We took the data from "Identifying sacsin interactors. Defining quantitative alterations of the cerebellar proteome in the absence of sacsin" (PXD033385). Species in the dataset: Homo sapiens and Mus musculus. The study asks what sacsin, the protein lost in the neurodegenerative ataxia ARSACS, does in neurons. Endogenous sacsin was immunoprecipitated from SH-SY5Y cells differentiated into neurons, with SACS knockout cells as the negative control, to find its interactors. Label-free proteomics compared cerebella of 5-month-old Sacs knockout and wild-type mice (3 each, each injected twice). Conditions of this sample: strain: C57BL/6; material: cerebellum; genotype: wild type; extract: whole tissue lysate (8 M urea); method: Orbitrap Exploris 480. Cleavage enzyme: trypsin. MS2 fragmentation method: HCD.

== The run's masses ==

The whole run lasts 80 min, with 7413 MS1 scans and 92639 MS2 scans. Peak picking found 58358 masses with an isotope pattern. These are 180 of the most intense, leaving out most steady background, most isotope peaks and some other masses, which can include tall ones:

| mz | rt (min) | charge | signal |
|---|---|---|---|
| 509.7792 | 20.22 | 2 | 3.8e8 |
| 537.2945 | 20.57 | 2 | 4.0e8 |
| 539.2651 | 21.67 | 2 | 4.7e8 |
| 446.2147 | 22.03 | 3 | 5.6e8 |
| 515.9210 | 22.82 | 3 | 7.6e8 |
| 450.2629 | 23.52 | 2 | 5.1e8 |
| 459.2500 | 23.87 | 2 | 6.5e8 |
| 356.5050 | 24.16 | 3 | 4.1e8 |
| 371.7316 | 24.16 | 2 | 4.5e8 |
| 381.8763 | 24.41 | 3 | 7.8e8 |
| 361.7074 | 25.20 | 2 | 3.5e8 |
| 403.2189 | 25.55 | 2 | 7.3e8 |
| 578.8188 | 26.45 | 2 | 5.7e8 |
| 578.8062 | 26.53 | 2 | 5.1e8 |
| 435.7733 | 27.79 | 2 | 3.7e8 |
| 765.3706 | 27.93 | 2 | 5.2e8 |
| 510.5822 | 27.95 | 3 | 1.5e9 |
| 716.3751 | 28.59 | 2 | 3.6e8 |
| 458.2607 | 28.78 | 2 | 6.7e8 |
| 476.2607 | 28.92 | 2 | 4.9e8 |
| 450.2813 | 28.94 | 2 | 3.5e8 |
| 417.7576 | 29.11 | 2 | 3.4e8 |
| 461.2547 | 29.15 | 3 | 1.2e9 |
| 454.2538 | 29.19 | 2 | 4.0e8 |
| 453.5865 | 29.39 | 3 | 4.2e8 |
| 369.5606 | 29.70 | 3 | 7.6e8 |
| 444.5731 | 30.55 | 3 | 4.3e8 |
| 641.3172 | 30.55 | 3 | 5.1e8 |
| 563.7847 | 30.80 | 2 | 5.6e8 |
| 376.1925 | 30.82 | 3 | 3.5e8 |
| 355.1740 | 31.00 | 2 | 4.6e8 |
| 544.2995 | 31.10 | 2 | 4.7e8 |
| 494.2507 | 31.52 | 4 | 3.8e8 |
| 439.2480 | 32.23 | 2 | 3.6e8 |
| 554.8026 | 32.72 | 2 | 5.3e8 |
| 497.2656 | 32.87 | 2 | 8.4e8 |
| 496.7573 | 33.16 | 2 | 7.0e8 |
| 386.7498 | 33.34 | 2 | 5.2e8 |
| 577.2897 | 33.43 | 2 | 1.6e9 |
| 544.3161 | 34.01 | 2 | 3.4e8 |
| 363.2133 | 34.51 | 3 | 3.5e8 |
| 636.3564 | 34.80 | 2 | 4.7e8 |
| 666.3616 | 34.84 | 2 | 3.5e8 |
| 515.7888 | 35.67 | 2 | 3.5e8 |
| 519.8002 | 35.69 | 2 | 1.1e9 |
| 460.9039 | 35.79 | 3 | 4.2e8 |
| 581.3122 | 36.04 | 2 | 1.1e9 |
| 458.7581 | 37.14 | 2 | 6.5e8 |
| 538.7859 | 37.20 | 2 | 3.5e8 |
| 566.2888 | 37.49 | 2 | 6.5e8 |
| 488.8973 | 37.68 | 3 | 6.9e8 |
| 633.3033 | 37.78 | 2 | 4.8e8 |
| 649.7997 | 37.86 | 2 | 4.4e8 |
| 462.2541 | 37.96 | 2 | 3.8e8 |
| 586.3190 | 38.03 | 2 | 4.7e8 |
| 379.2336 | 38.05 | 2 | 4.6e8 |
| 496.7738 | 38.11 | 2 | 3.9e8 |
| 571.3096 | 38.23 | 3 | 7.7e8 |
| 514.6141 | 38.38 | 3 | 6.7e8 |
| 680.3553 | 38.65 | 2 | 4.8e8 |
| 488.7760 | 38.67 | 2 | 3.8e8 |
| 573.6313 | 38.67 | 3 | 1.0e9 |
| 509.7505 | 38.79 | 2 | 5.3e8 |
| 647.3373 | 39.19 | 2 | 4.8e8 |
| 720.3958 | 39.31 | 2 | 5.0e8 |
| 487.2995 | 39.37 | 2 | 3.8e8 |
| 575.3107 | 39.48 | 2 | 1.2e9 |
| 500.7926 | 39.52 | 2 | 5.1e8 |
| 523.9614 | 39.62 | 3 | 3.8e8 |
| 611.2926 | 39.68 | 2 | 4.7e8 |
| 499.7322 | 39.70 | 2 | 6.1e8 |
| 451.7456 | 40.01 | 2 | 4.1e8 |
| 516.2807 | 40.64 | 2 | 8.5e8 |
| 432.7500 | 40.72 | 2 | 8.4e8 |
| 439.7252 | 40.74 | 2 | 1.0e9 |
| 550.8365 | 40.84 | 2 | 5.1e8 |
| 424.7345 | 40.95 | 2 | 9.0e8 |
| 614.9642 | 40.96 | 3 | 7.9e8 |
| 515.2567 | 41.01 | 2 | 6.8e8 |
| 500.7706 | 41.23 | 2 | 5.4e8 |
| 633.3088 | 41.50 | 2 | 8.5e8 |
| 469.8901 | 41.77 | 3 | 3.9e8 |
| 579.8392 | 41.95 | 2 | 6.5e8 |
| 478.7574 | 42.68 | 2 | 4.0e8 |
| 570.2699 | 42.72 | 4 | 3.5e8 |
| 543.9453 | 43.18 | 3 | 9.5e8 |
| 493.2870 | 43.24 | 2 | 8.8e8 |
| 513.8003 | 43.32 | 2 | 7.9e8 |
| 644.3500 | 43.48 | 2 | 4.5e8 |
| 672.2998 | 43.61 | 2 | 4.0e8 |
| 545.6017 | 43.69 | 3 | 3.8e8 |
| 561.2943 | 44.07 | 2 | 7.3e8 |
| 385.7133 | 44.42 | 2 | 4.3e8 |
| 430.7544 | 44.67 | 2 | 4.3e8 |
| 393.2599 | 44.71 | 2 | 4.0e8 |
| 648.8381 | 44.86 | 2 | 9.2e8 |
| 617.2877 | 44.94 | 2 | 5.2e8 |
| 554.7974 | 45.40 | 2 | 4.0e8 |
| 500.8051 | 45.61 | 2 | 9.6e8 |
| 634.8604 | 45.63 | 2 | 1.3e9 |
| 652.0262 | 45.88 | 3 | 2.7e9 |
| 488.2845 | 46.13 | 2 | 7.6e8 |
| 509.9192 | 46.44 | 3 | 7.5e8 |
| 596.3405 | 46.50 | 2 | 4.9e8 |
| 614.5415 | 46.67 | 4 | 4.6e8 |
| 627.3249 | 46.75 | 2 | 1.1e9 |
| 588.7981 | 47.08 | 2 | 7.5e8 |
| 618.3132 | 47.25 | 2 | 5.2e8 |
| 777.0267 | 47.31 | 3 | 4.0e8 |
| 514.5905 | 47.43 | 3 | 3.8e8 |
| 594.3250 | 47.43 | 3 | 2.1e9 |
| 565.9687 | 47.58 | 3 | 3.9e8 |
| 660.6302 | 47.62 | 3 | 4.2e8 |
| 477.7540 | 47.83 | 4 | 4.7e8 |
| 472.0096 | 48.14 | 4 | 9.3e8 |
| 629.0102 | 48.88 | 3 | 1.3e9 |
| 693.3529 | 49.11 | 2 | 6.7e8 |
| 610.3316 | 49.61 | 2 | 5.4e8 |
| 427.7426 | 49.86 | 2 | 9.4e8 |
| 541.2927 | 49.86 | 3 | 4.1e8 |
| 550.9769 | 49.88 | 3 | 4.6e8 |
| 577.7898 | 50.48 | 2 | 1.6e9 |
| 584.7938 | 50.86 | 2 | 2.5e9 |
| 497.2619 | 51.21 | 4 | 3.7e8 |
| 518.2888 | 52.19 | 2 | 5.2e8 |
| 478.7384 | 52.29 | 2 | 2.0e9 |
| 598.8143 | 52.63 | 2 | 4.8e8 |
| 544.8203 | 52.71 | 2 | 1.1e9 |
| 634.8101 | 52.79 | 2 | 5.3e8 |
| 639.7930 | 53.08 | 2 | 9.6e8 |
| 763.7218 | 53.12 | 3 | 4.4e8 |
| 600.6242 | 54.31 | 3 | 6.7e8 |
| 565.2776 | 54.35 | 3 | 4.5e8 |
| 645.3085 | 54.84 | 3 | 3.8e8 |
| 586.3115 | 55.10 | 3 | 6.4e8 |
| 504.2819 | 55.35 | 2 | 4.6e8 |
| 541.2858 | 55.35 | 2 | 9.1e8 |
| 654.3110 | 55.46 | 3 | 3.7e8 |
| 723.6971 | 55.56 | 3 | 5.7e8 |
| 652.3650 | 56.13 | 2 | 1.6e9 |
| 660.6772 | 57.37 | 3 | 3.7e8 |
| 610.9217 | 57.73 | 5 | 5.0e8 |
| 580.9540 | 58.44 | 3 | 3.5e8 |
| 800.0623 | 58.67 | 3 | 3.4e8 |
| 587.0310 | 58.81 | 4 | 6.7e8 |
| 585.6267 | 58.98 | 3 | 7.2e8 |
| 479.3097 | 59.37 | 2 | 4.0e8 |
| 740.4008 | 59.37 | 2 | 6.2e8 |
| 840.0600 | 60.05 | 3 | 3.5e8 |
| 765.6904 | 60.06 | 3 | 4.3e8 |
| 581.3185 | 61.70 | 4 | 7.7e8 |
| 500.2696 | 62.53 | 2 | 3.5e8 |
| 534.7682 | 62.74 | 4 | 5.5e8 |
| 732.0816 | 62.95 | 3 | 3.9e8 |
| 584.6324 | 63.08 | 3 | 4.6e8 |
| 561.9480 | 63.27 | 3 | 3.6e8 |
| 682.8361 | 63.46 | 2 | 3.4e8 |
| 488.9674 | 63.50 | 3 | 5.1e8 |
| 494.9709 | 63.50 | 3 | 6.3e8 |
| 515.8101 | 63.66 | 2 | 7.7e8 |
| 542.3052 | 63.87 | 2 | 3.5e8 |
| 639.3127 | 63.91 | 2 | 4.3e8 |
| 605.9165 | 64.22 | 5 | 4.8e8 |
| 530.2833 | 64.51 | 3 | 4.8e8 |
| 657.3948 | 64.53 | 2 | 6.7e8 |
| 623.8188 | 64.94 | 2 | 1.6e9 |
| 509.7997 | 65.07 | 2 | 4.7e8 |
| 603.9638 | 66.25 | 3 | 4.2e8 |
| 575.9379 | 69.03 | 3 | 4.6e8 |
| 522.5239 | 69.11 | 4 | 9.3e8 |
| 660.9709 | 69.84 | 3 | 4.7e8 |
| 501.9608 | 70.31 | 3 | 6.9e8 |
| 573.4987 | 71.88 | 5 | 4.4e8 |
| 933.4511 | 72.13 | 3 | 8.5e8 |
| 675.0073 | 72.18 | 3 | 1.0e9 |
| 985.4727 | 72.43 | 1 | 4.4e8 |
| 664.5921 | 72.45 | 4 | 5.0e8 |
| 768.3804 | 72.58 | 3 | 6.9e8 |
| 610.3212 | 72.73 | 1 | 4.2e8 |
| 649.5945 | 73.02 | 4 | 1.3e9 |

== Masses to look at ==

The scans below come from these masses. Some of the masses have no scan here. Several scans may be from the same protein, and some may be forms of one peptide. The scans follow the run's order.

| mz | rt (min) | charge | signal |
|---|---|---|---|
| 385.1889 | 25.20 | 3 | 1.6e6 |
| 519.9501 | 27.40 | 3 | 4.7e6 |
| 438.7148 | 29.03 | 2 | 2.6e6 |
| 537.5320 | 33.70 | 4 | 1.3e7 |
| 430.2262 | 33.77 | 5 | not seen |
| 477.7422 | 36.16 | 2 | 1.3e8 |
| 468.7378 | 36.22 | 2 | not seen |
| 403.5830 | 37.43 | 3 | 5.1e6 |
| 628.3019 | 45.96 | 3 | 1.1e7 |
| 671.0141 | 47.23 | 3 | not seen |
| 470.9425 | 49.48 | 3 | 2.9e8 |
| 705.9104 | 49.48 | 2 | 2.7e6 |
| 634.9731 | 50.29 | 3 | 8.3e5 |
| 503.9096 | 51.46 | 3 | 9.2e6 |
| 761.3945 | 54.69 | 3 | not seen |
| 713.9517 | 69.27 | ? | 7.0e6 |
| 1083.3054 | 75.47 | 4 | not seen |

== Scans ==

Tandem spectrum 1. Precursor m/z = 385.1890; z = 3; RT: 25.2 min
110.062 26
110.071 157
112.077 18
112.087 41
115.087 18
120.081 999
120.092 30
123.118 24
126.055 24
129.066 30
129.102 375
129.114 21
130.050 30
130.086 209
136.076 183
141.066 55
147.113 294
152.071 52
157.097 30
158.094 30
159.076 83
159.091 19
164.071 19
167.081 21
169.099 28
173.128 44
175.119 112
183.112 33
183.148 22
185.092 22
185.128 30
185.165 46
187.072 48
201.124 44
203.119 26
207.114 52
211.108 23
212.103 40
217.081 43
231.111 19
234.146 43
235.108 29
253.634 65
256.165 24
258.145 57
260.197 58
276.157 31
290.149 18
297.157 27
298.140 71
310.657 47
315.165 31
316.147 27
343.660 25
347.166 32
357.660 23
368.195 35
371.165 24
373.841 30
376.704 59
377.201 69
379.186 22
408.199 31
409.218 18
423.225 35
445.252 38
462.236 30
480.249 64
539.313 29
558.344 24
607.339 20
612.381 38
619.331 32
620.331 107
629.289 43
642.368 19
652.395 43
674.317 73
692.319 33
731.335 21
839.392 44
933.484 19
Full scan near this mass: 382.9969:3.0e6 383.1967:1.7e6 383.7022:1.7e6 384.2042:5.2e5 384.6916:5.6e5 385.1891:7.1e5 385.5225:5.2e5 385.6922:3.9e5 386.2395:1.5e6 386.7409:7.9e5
Best candidate: KGEFET(-h2o)GFEK
Conf.: fair, 65%
Could also be: KGEFE(-h2o)TGFEK (speculative, 25%)
The site of the modification is ambiguous.
Source protein: Eukaryotic peptide chain release factor GTP-binding subunit ERF3A (Gspt1, Q8R050) (or a close relative)
Peak assignments (top candidate): 120.081: imm(F), 129.102: y1-H2O, 130.086: y1-NH3, 141.066: internal-T(-h2o)G, 147.113: y1, 159.076: internal-GE-CO, 169.099: b2-NH3, 187.072: internal-GE, 258.145: y2-H2O, 276.157: y2, 297.157: b3-H2O, 298.140: b3-NH3, 315.165: b3, 357.660: b7-NH3++, 379.186: parent-H2O+++, 423.225: y3, 462.236: b4, 480.249: y4, 674.317: b6, 692.319: y6, 731.335: b7, 839.392: y7

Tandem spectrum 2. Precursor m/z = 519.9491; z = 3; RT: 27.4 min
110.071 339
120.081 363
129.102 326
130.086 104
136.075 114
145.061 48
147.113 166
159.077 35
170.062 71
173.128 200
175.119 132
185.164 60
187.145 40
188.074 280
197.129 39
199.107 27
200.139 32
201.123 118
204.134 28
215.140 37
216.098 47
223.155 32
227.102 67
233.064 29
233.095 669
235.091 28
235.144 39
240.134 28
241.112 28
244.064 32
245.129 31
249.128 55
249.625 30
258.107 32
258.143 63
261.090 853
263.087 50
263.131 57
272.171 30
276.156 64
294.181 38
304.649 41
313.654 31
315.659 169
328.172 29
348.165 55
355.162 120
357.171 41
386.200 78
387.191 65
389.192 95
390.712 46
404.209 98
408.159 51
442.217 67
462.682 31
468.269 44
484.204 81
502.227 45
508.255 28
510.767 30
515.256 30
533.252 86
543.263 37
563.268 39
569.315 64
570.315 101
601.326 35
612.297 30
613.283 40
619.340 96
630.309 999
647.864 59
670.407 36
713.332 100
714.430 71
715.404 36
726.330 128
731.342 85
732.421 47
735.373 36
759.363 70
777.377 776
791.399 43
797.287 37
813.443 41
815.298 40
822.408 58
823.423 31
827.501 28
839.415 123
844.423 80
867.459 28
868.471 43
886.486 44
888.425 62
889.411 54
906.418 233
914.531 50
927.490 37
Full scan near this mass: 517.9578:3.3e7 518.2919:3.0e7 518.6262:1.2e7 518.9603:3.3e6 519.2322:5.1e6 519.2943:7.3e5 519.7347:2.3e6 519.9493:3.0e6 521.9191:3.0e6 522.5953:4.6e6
Best candidate: unassigned

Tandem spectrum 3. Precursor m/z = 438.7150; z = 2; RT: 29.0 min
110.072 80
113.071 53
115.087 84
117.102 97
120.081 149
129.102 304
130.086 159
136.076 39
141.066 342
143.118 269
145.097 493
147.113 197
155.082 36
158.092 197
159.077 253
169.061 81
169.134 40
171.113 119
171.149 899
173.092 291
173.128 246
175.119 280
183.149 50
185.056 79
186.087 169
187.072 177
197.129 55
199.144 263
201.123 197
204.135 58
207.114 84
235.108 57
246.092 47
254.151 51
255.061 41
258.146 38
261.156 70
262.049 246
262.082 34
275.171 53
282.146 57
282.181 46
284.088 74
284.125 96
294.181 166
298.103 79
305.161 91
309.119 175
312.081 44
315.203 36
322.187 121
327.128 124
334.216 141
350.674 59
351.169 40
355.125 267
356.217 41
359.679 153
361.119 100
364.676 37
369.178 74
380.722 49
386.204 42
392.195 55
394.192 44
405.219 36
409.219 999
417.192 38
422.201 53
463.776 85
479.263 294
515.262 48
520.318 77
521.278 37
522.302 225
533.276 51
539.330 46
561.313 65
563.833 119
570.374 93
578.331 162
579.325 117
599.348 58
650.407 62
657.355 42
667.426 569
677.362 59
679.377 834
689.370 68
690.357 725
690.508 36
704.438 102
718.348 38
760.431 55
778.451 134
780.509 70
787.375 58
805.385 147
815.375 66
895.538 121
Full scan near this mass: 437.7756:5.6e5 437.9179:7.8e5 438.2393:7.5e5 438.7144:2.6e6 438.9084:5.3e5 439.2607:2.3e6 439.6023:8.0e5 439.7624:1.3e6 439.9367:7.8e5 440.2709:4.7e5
Best candidate: ADE(-h2o)GISFR
Conf.: good, 90%
Source protein: Peroxiredoxin-1 (Prdx1, P35700)
Peak assignments: 120.081: imm(F), 158.092: y1-NH3, 159.077: a2, 169.061: b2-H2O, 175.119: y1, 187.072: b2, 258.146: internal-GIS, 282.146: internal-E(-h2o)GI, 284.088: internal-DE(-h2o)G, 298.103: b3, 305.161: y2-NH3, 322.187: y2, 327.128: a4, 355.125: b4, 369.178: internal-E(-h2o)GIS, 392.195: y3-NH3, 394.192: y7-H2O++, 409.219: y3, 522.302: y4, 561.313: y5-H2O, 579.325: y5, 690.357: y6, 787.375: y7-H2O, 805.385: y7

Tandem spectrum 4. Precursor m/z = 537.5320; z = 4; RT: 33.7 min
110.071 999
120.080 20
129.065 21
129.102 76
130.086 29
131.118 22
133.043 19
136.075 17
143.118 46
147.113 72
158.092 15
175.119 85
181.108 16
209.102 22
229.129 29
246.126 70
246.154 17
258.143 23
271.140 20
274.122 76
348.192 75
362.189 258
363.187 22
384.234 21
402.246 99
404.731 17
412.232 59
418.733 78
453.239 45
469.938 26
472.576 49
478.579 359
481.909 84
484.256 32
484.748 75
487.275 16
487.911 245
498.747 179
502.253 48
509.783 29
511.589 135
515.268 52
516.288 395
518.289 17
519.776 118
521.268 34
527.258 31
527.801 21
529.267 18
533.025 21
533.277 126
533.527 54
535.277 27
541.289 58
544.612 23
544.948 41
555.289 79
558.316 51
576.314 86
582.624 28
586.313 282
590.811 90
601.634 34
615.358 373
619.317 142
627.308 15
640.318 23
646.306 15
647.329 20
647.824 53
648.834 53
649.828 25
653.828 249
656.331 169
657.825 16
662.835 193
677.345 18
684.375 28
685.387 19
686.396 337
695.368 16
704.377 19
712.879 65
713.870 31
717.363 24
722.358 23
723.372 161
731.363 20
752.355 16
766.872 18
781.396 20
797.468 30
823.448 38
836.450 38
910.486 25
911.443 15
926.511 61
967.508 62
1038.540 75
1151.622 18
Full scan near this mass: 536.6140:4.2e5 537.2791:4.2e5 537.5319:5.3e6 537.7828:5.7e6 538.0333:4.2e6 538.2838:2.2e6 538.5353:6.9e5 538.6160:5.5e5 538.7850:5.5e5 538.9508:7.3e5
Best candidate: RINMAHLC(cam)IAGSHAVNGVAR
Conf.: firm, 99%
Source protein: Glycogen phosphorylase, muscle form (Pygm, Q9WUB3)
Peak assignments: 110.071: imm(H), 129.065: internal-AG, 133.043: imm(C(cam)), 158.092: y1-NH3, 175.119: y1, 181.108: internal-AH-CO, 209.102: internal-AH, 229.129: y2-NH3, 246.126: internal-LC(cam)-CO, 246.154: y2, 258.143: b4++, 271.140: internal-VNG, 274.122: internal-LC(cam), 362.189: b6++, 384.234: b3, 402.246: y4, 412.232: y8++, 418.733: b7++, 484.256: y10++, 487.911: b13+++, 498.747: b8++, 511.589: b14+++, 515.268: b4, 516.288: y5, 519.776: y11++, 521.268: y15+++, 533.025: parent-H2O++++, 533.277: parent-NH3++++, 533.527: parent-NH3++++ 13C, 544.612: b15+++, 544.948: y16+++, 555.289: b9++, 558.316: a5, 576.314: y12++, 582.624: b16+++, 586.313: b5, 590.811: b10++, 601.634: b17+++, 615.358: y6, 619.317: b11++, 647.329: y13-H2O++, 647.824: y13-NH3++, 653.828: b12-H2O++, 656.331: y13++, 662.835: b12++, 686.396: y7, 712.879: y14++, 722.358: b13-H2O++, 723.372: b6, 731.363: b13++, 766.872: b14++, 781.396: y15++, 823.448: y8, 836.450: b7, 910.486: y9, 967.508: y10, 1038.540: y11, 1151.622: y12

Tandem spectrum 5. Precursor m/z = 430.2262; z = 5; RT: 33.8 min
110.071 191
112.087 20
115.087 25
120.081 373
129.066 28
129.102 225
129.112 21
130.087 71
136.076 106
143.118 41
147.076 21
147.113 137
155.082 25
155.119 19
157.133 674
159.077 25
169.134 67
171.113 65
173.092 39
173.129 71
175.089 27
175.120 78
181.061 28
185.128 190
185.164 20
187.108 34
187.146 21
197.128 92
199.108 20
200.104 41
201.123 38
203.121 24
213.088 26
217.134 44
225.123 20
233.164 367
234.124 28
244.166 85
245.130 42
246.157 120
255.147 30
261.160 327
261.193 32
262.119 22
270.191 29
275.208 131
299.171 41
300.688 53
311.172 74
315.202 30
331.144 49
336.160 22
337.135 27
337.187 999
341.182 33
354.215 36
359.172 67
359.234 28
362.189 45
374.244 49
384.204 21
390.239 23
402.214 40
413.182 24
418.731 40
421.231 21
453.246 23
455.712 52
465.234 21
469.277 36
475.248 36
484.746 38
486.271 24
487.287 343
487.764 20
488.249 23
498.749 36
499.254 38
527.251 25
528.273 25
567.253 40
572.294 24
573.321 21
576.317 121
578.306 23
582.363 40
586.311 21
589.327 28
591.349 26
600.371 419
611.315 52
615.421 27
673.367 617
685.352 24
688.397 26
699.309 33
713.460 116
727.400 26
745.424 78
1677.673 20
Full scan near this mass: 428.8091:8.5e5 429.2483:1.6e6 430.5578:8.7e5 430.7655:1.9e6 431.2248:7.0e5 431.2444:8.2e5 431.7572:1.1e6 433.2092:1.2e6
The same neutral mass as scan 4, at another charge and at about the same time. Shared peaks include scan 4's b5, b6++, b7++, b8++, y1, y2 and y12++.
Best candidate: RINMAHLC(cam)IAGSHAVNGVAR
Conf.: good, 90%
Source protein: Glycogen phosphorylase, muscle form (Pygm, Q9WUB3)
Peak assignments: 110.071: imm(H), 112.087: imm(R-NH3), 129.112: a1, 175.120: y1, 246.157: y2, 270.191: b2, 362.189: b6++, 418.731: b7++, 475.248: y10-H2O++, 498.749: b8++, 499.254: y5-NH3, 576.317: y12++, 586.311: b5

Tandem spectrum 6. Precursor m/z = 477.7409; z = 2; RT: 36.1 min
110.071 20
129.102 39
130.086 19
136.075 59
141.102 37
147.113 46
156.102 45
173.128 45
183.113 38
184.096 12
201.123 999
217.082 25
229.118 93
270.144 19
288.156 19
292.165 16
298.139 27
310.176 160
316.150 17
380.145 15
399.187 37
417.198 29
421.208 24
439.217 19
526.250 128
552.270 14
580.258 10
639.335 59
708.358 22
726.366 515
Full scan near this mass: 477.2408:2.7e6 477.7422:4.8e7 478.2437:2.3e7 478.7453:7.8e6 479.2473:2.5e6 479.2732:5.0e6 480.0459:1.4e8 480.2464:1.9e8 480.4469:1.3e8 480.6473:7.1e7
Best candidate: DISLSEYK
Conf.: firm, 99%
Source protein: Peroxiredoxin-1 (Prdx1, P35700)
Peak assignments: 129.102: y1-H2O, 130.086: y1-NH3, 136.075: imm(Y), 147.113: y1, 201.123: a2, 217.082: internal-SE, 229.118: b2, 288.156: a3, 292.165: y2-H2O, 298.139: b3-H2O, 310.176: y2, 316.150: b3, 380.145: internal-SEY, 417.198: internal-SLSE, 421.208: y3-H2O, 439.217: y3, 526.250: y4, 639.335: y5, 708.358: y6-H2O, 726.366: y6

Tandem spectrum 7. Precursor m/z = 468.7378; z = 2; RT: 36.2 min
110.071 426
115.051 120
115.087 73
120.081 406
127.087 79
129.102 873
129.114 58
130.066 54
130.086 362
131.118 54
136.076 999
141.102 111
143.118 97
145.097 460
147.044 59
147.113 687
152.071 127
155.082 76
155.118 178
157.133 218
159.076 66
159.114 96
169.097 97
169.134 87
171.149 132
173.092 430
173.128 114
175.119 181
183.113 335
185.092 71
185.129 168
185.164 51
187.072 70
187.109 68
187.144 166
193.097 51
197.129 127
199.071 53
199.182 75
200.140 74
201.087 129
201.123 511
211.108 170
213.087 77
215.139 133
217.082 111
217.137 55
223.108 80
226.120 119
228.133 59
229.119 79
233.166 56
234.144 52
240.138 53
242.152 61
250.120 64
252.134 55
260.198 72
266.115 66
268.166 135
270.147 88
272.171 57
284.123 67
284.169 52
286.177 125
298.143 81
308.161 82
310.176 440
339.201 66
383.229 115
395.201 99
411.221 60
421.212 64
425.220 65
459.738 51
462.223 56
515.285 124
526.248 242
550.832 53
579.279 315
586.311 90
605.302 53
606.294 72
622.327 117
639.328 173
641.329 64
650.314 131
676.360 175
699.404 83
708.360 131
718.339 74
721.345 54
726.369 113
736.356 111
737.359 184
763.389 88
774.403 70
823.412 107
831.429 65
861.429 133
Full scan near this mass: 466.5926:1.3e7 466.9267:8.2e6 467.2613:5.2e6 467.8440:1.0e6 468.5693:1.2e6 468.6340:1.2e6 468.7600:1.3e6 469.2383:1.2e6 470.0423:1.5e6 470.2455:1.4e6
Against scan 6, the neutral mass is about 18.01 Da lighter. Shared peaks include that scan's y1, y2, y4, y5 and y6. Moved by the same mass: scan 6's b2 to 211.108, b3 to 298.143.
Best candidate: D(-h2o)ISLSEYK
Conf.: fair, 65%
Could also be: DIS(-h2o)LSEYK (speculative, 20%)
The site of the modification is ambiguous.
Source protein: Peroxiredoxin-1 (Prdx1, P35700)
Peak assignments (top candidate): 129.102: y1-H2O, 130.086: y1-NH3, 136.076: imm(Y), 147.113: y1, 183.113: a2, 193.097: b2-H2O, 211.108: b2, 270.147: a3, 298.143: b3, 310.176: y2, 383.229: a4, 411.221: b4, 421.212: y3-H2O, 459.738: parent-H2O++, 526.248: y4, 639.328: y5, 708.360: y6-H2O, 726.369: y6

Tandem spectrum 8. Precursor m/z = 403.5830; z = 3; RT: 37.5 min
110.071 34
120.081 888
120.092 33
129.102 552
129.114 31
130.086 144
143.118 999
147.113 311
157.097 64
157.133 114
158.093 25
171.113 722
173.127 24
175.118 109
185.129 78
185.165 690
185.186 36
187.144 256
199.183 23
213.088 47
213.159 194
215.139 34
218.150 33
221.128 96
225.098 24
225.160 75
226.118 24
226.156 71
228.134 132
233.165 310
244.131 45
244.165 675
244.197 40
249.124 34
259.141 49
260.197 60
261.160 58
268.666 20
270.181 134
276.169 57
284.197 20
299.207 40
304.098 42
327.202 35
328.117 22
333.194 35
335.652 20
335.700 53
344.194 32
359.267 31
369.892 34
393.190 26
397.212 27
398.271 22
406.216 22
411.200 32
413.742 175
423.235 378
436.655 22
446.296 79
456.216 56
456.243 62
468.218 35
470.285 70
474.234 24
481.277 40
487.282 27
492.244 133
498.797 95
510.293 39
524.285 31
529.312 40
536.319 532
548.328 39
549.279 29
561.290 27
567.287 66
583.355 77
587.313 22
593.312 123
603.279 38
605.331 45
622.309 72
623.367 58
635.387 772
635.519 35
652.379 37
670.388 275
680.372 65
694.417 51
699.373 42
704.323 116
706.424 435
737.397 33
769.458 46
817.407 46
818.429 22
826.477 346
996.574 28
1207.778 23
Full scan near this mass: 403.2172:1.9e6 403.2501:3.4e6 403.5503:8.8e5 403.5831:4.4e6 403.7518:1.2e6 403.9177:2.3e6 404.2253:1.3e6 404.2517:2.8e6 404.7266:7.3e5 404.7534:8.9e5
Best candidate: LVGLGVSHSVLK
Conf.: firm, 99%
Source protein: Cytochrome b-c1 complex subunit 2, mitochondrial (Uqcrc2, Q9DB77)
Peak assignments: 110.071: imm(H), 129.102: y1-H2O, 130.086: y1-NH3, 147.113: y1, 185.165: a2, 213.159: b2, 215.139: y4-NH3++, 226.118: internal-GVS-H2O, 228.134: internal-GLG, 244.131: internal-GVS, 260.197: y2, 270.181: b3, 327.202: internal-VGLG, 335.700: y6++, 359.267: y3, 411.200: internal-VSHS, 413.742: y8++, 446.296: y4, 470.285: y9++, 498.797: y10++, 548.328: y11++, 583.355: y5, 652.379: y6-H2O, 670.388: y6, 769.458: y7, 826.477: y8, 996.574: y10

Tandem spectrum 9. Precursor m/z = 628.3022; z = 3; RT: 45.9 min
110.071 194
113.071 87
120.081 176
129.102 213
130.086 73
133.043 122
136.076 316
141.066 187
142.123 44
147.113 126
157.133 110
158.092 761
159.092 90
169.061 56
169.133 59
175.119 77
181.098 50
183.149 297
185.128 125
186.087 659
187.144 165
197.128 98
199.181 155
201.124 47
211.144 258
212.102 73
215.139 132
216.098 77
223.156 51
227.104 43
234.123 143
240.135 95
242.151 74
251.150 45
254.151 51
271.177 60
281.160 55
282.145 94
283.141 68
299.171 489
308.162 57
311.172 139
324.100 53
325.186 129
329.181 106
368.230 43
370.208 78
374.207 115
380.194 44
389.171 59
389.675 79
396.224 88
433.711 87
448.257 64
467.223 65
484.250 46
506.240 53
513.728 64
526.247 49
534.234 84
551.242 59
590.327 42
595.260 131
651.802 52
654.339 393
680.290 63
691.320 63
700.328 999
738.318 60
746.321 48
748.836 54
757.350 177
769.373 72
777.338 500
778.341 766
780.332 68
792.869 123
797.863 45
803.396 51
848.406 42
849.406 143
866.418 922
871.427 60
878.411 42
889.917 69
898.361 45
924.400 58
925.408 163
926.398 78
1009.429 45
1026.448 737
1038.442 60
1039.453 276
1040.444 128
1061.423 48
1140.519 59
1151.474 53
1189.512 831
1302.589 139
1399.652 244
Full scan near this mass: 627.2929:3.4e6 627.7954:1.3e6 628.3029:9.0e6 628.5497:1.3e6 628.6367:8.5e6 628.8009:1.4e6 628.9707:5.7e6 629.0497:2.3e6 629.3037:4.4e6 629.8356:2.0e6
Best candidate: NALANPLYC(cam)PDYRMGK
Conf.: firm, 99%
Source protein: Cytochrome b-c1 complex subunit 2, mitochondrial (Uqcrc2, Q9DB77)
Peak assignments: 129.102: y1-H2O, 130.086: y1-NH3, 133.043: imm(C(cam)), 136.076: imm(Y), 147.113: y1, 157.133: internal-AL-CO, 158.092: a2, 169.061: b2-NH3, 183.149: internal-PL-CO, 185.128: internal-AL, 186.087: b2, 211.144: internal-PL, 212.102: internal-NP, 271.177: a3, 281.160: b3-H2O, 282.145: b3-NH3, 283.141: internal-ANP, 299.171: b3, 324.100: internal-YC(cam), 325.186: internal-NPL, 370.208: b4, 374.207: internal-PLY, 396.224: internal-LANP, 433.711: y7++, 467.223: b5-NH3, 484.250: b5, 513.728: y8++, 595.260: y9++, 651.802: y10++, 654.339: y5, 691.320: y11-H2O++, 700.328: y11++, 746.321: internal-PLYC(cam)PD, 748.836: y12-NH3++, 757.350: y12++, 769.373: y6, 792.869: y13++, 848.406: y7-H2O, 849.406: y14++, 866.418: y7, 1009.429: y8-NH3, 1026.448: y8, 1189.512: y9, 1302.589: y10, 1399.652: y11
Probable co-eluting peptide: LTNFPEMMNR, 2+, precursor 626.79. Ions: 175.119: y1, 215.139: b2, 329.181: b3, 551.242: y4, 680.290: y5, 777.338: y6, 1038.442: y8

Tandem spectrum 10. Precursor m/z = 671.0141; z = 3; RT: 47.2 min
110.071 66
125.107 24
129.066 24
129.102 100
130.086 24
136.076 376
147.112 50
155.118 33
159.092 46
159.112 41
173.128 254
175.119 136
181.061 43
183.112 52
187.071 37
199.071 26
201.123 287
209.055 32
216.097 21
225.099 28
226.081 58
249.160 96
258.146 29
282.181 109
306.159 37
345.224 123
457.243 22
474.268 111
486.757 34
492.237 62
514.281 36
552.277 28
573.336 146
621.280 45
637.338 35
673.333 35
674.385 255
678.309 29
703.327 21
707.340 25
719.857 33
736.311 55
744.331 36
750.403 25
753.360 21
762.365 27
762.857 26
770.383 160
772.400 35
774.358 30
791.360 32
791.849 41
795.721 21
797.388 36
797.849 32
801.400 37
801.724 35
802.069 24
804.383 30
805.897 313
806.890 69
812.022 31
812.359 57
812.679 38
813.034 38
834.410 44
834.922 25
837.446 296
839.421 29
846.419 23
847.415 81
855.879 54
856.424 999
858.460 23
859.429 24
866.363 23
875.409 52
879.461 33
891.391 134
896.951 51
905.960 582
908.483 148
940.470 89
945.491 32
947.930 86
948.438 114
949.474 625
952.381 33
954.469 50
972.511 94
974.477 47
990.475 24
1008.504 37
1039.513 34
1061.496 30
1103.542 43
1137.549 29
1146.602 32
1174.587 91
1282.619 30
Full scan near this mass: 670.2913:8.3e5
Best candidate: LSVTATRENMAYTVEGIR
Conf.: firm, 99%
Source protein: Cytochrome b-c1 complex subunit 2, mitochondrial (Uqcrc2, Q9DB77)
Peak assignments: 136.076: imm(Y), 173.128: a2, 175.119: y1, 183.112: b2-H2O, 187.071: internal-EG, 201.123: b2, 282.181: b3-H2O, 345.224: y3, 457.243: y4-NH3, 474.268: y4, 486.757: b9++, 552.277: b10++, 573.336: y5, 674.385: y6, 719.857: b13++, 770.383: y13++, 797.388: y14-NH3++, 805.897: y14++, 837.446: y7, 847.415: y15-H2O++, 856.424: y15++, 858.460: b8, 896.951: y16-H2O++, 905.960: y16++, 908.483: y8, 940.470: y17-H2O++, 949.474: y17++, 972.511: b9, 1039.513: y9, 1103.542: b10, 1174.587: b11, 1282.619: y11

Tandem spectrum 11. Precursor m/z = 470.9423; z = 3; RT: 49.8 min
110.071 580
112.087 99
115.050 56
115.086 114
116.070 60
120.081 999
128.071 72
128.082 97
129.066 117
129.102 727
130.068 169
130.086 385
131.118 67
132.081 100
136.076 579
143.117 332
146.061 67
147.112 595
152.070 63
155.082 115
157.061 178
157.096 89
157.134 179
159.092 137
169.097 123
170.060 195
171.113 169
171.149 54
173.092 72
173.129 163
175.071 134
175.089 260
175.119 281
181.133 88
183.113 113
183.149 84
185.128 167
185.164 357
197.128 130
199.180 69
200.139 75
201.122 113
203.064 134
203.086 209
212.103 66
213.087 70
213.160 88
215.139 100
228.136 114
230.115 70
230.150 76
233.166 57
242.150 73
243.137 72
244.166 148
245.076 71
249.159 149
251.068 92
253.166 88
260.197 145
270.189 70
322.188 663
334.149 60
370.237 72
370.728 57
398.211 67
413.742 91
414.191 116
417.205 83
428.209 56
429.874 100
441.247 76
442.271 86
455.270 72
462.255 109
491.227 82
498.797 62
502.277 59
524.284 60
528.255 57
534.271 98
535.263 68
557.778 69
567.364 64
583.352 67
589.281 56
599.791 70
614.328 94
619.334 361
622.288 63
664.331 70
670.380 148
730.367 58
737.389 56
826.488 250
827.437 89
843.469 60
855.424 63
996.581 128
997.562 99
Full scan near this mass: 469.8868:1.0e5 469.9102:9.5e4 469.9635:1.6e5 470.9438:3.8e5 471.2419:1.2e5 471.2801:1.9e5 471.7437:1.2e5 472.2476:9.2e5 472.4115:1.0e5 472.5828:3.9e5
Against scan 8, the neutral mass is about 202.08 Da heavier. The peaks in common include that scan's y1, y2, y5, y6, y8, y8++, y10 and y10++.
Best candidate: MALVGLGVSHSVLK
Conf.: firm, 99%
Source protein: Cytochrome b-c1 complex subunit 2, mitochondrial (Uqcrc2, Q9DB77)
Peak assignments: 110.071: imm(H), 129.102: y1-H2O, 130.086: y1-NH3, 147.112: y1, 175.089: a2, 203.086: b2, 215.139: y4-NH3++, 228.136: internal-GLG, 260.197: y2, 413.742: y8++, 498.797: y10++, 583.352: y5, 670.380: y6, 826.488: y8, 996.581: y10

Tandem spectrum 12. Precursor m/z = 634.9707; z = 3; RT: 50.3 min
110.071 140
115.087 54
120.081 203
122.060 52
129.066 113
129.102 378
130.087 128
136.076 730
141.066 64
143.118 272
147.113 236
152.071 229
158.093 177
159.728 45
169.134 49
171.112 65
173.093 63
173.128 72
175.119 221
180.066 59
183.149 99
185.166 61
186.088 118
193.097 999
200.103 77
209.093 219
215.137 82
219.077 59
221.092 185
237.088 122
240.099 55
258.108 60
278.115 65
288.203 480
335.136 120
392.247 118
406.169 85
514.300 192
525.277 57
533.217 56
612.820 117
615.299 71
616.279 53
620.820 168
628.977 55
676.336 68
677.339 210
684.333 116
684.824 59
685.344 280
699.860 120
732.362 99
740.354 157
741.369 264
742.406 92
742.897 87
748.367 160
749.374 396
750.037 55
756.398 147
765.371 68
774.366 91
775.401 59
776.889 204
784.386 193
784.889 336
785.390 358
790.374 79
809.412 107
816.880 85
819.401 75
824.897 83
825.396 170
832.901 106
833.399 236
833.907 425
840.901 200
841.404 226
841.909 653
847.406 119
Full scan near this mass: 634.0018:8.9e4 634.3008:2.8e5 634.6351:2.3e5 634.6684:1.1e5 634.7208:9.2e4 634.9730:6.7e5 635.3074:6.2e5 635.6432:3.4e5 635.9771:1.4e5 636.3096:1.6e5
Best candidate: no reliable match

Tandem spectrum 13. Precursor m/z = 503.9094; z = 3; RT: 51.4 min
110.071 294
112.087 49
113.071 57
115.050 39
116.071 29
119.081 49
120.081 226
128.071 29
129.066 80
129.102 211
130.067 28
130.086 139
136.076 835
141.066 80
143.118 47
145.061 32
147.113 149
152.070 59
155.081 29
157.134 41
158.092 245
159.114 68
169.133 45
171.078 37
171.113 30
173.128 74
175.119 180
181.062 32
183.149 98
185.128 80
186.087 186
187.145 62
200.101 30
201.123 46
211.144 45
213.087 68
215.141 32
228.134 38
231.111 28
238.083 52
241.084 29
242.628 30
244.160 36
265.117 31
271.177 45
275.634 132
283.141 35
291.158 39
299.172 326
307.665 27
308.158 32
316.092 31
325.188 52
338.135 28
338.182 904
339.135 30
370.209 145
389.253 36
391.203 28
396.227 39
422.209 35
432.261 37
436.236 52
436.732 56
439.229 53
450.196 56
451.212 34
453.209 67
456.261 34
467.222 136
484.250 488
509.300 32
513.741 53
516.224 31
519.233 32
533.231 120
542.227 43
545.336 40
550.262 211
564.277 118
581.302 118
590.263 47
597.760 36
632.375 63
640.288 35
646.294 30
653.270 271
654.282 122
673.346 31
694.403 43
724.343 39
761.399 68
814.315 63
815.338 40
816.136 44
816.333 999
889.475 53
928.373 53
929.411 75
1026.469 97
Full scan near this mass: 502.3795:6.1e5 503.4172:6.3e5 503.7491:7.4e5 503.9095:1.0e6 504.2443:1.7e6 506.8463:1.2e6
Compared with scan 9, this peptide measures about 373.18 Da lighter. Recurring here: scan 9's b2, b3, b4 and b5. Moved by the same mass, divided by the ion's charge: scan 9's y8 to 653.270 (y5 here), y9 to 816.333 (y6 here), y10 to 929.411 (y7 here), y11 to 1026.469 (y8 here), y11++ to 513.741 (y8++ here).
Best candidate: NALANPLYCPDYR
Conf.: firm, 99%
Source protein: Cytochrome b-c1 complex subunit 2, mitochondrial (Uqcrc2, Q9DB77)
Peak assignments: 112.087: imm(R-NH3), 136.076: imm(Y), 157.134: internal-AL-CO, 158.092: a2, 175.119: y1, 183.149: internal-PL-CO, 185.128: internal-AL, 186.087: b2, 211.144: internal-PL, 213.087: internal-PD, 271.177: a3, 275.634: y4++, 283.141: internal-ANP, 299.172: b3, 325.188: internal-NPL, 338.182: y2, 370.209: b4, 396.227: internal-LANP, 453.209: y3, 467.222: b5-NH3, 484.250: b5, 513.741: y8++, 533.231: y4-NH3, 550.262: y4, 564.277: b6-NH3, 581.302: b6, 597.760: y10-NH3++, 653.270: y5, 816.333: y6, 929.411: y7, 1026.469: y8

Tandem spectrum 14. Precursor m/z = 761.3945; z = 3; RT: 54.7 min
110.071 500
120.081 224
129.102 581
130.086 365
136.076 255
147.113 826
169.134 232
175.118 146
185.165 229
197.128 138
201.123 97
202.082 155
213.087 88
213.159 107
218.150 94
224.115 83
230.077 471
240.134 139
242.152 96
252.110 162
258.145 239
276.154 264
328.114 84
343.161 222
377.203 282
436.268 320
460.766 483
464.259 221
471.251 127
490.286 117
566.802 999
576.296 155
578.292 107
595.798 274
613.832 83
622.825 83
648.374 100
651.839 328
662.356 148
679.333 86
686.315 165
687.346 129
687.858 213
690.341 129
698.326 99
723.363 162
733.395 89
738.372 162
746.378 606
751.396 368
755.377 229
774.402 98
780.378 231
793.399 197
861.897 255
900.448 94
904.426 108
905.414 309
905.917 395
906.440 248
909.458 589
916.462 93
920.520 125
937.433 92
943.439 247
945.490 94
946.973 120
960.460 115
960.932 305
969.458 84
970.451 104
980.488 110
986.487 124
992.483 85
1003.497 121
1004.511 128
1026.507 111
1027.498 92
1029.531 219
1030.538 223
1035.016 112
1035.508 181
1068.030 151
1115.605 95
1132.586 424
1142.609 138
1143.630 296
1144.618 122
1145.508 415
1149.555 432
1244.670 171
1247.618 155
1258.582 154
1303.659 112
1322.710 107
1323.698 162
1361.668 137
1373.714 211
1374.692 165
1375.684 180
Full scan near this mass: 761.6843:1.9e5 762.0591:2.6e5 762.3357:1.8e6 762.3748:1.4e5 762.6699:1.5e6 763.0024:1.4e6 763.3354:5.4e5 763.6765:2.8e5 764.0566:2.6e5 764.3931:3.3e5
Best candidate: IVNHPTMLQDPDVREFLEK isolated at M+1
Conf.: firm, 99%
Source protein: Sorting nexin-1 (Snx1, Q9WV80)
Peak assignments: 110.071: imm(H), 120.081: imm(F), 129.102: y1-H2O, 130.086: y1-NH3, 147.113: y1, 185.165: a2, 213.159: b2, 258.145: y2-H2O, 276.154: y2, 328.114: internal-DPD, 436.268: a4, 460.766: y7++, 464.259: b4, 566.802: y9++, 662.356: b6, 679.333: y11-H2O++, 686.315: internal-PTMLQD, 690.341: y17+++, 723.363: y18+++, 755.377: parent-NH3+++, 793.399: b7, 900.448: y15-H2O++, 909.458: y15++, 920.520: y7, 946.973: b16++, 969.458: y16-NH3++, 1003.497: b17++, 1026.507: y17-NH3++, 1035.016: y17++, 1035.508: y17++ 13C, 1068.030: b18++, 1132.586: y9, 1149.555: b10, 1247.618: y10, 1361.668: b12, 1375.684: y11

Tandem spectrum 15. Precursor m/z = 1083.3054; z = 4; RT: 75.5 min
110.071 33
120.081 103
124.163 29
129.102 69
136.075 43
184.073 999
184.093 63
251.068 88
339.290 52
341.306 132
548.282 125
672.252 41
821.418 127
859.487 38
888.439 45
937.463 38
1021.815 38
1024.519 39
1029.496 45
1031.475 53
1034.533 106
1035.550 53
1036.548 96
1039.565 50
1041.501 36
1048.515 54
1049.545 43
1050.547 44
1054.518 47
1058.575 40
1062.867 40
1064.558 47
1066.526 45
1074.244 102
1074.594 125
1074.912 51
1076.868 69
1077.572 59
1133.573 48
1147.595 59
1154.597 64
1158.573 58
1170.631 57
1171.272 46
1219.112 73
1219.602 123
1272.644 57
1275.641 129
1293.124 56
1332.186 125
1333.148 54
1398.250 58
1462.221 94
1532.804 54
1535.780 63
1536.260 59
Best candidate: LSVTATRENMAYTVEGIRSDIEILMEFLLNVTTAPEFR
Conf.: good, 90%
Source protein: Cytochrome b-c1 complex subunit 2, mitochondrial (Uqcrc2, Q9DB77)
Peak assignments: 120.081: imm(F), 136.075: imm(Y), 548.282: y4, 821.418: y7, 1034.533: y9, 1147.595: y10, 1154.597: b21++, 1219.112: b22++, 1275.641: b23++, 1332.186: b24++, 1462.221: b26++, 1535.780: b27++

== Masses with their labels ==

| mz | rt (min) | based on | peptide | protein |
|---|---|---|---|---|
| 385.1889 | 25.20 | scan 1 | KGEFET(-h2o)GFEK (site uncertain) | Gspt1 (or a close relative) |
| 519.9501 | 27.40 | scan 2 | unknown | - |
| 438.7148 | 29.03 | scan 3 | ADE(-h2o)GISFR | Prdx1 |
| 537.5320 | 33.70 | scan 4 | RINMAHLC(cam)IAGSHAVNGVAR | Pygm |
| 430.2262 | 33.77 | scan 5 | RINMAHLC(cam)IAGSHAVNGVAR | Pygm |
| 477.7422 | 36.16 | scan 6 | DISLSEYK | Prdx1 |
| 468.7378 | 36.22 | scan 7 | D(-h2o)ISLSEYK (site uncertain) | Prdx1 |
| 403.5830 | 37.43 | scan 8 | LVGLGVSHSVLK | Uqcrc2 |
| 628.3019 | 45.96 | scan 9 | NALANPLYC(cam)PDYRMGK | Uqcrc2 |
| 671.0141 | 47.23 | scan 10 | LSVTATRENMAYTVEGIR | Uqcrc2 |
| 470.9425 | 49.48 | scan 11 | MALVGLGVSHSVLK | Uqcrc2 |
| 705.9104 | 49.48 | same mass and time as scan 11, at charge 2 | MALVGLGVSHSVLK | Uqcrc2 |
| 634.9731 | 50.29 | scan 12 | unknown | - |
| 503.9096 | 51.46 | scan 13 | NALANPLYCPDYR | Uqcrc2 |
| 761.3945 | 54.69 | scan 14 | IVNHPTMLQDPDVREFLEK isolated at M+1 | Snx1 |
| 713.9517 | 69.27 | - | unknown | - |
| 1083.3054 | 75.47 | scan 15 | LSVTATRENMAYTVEGIRSDIEILMEFLLNVTTAPEFR | Uqcrc2 |

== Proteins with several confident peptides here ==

- Scans 3, 6 and 7: 2 peptides of Peroxiredoxin-1 (Prdx1, P35700). These scans cover residues 28-35 and 121-128 of its 199 residues.
- Scans 8, 9, 10, 11, 13 and 15: 6 peptides of Cytochrome b-c1 complex subunit 2, mitochondrial (Uqcrc2, Q9DB77). These scans cover residues 110-147, 184-199 and 218-231 of its 453 residues.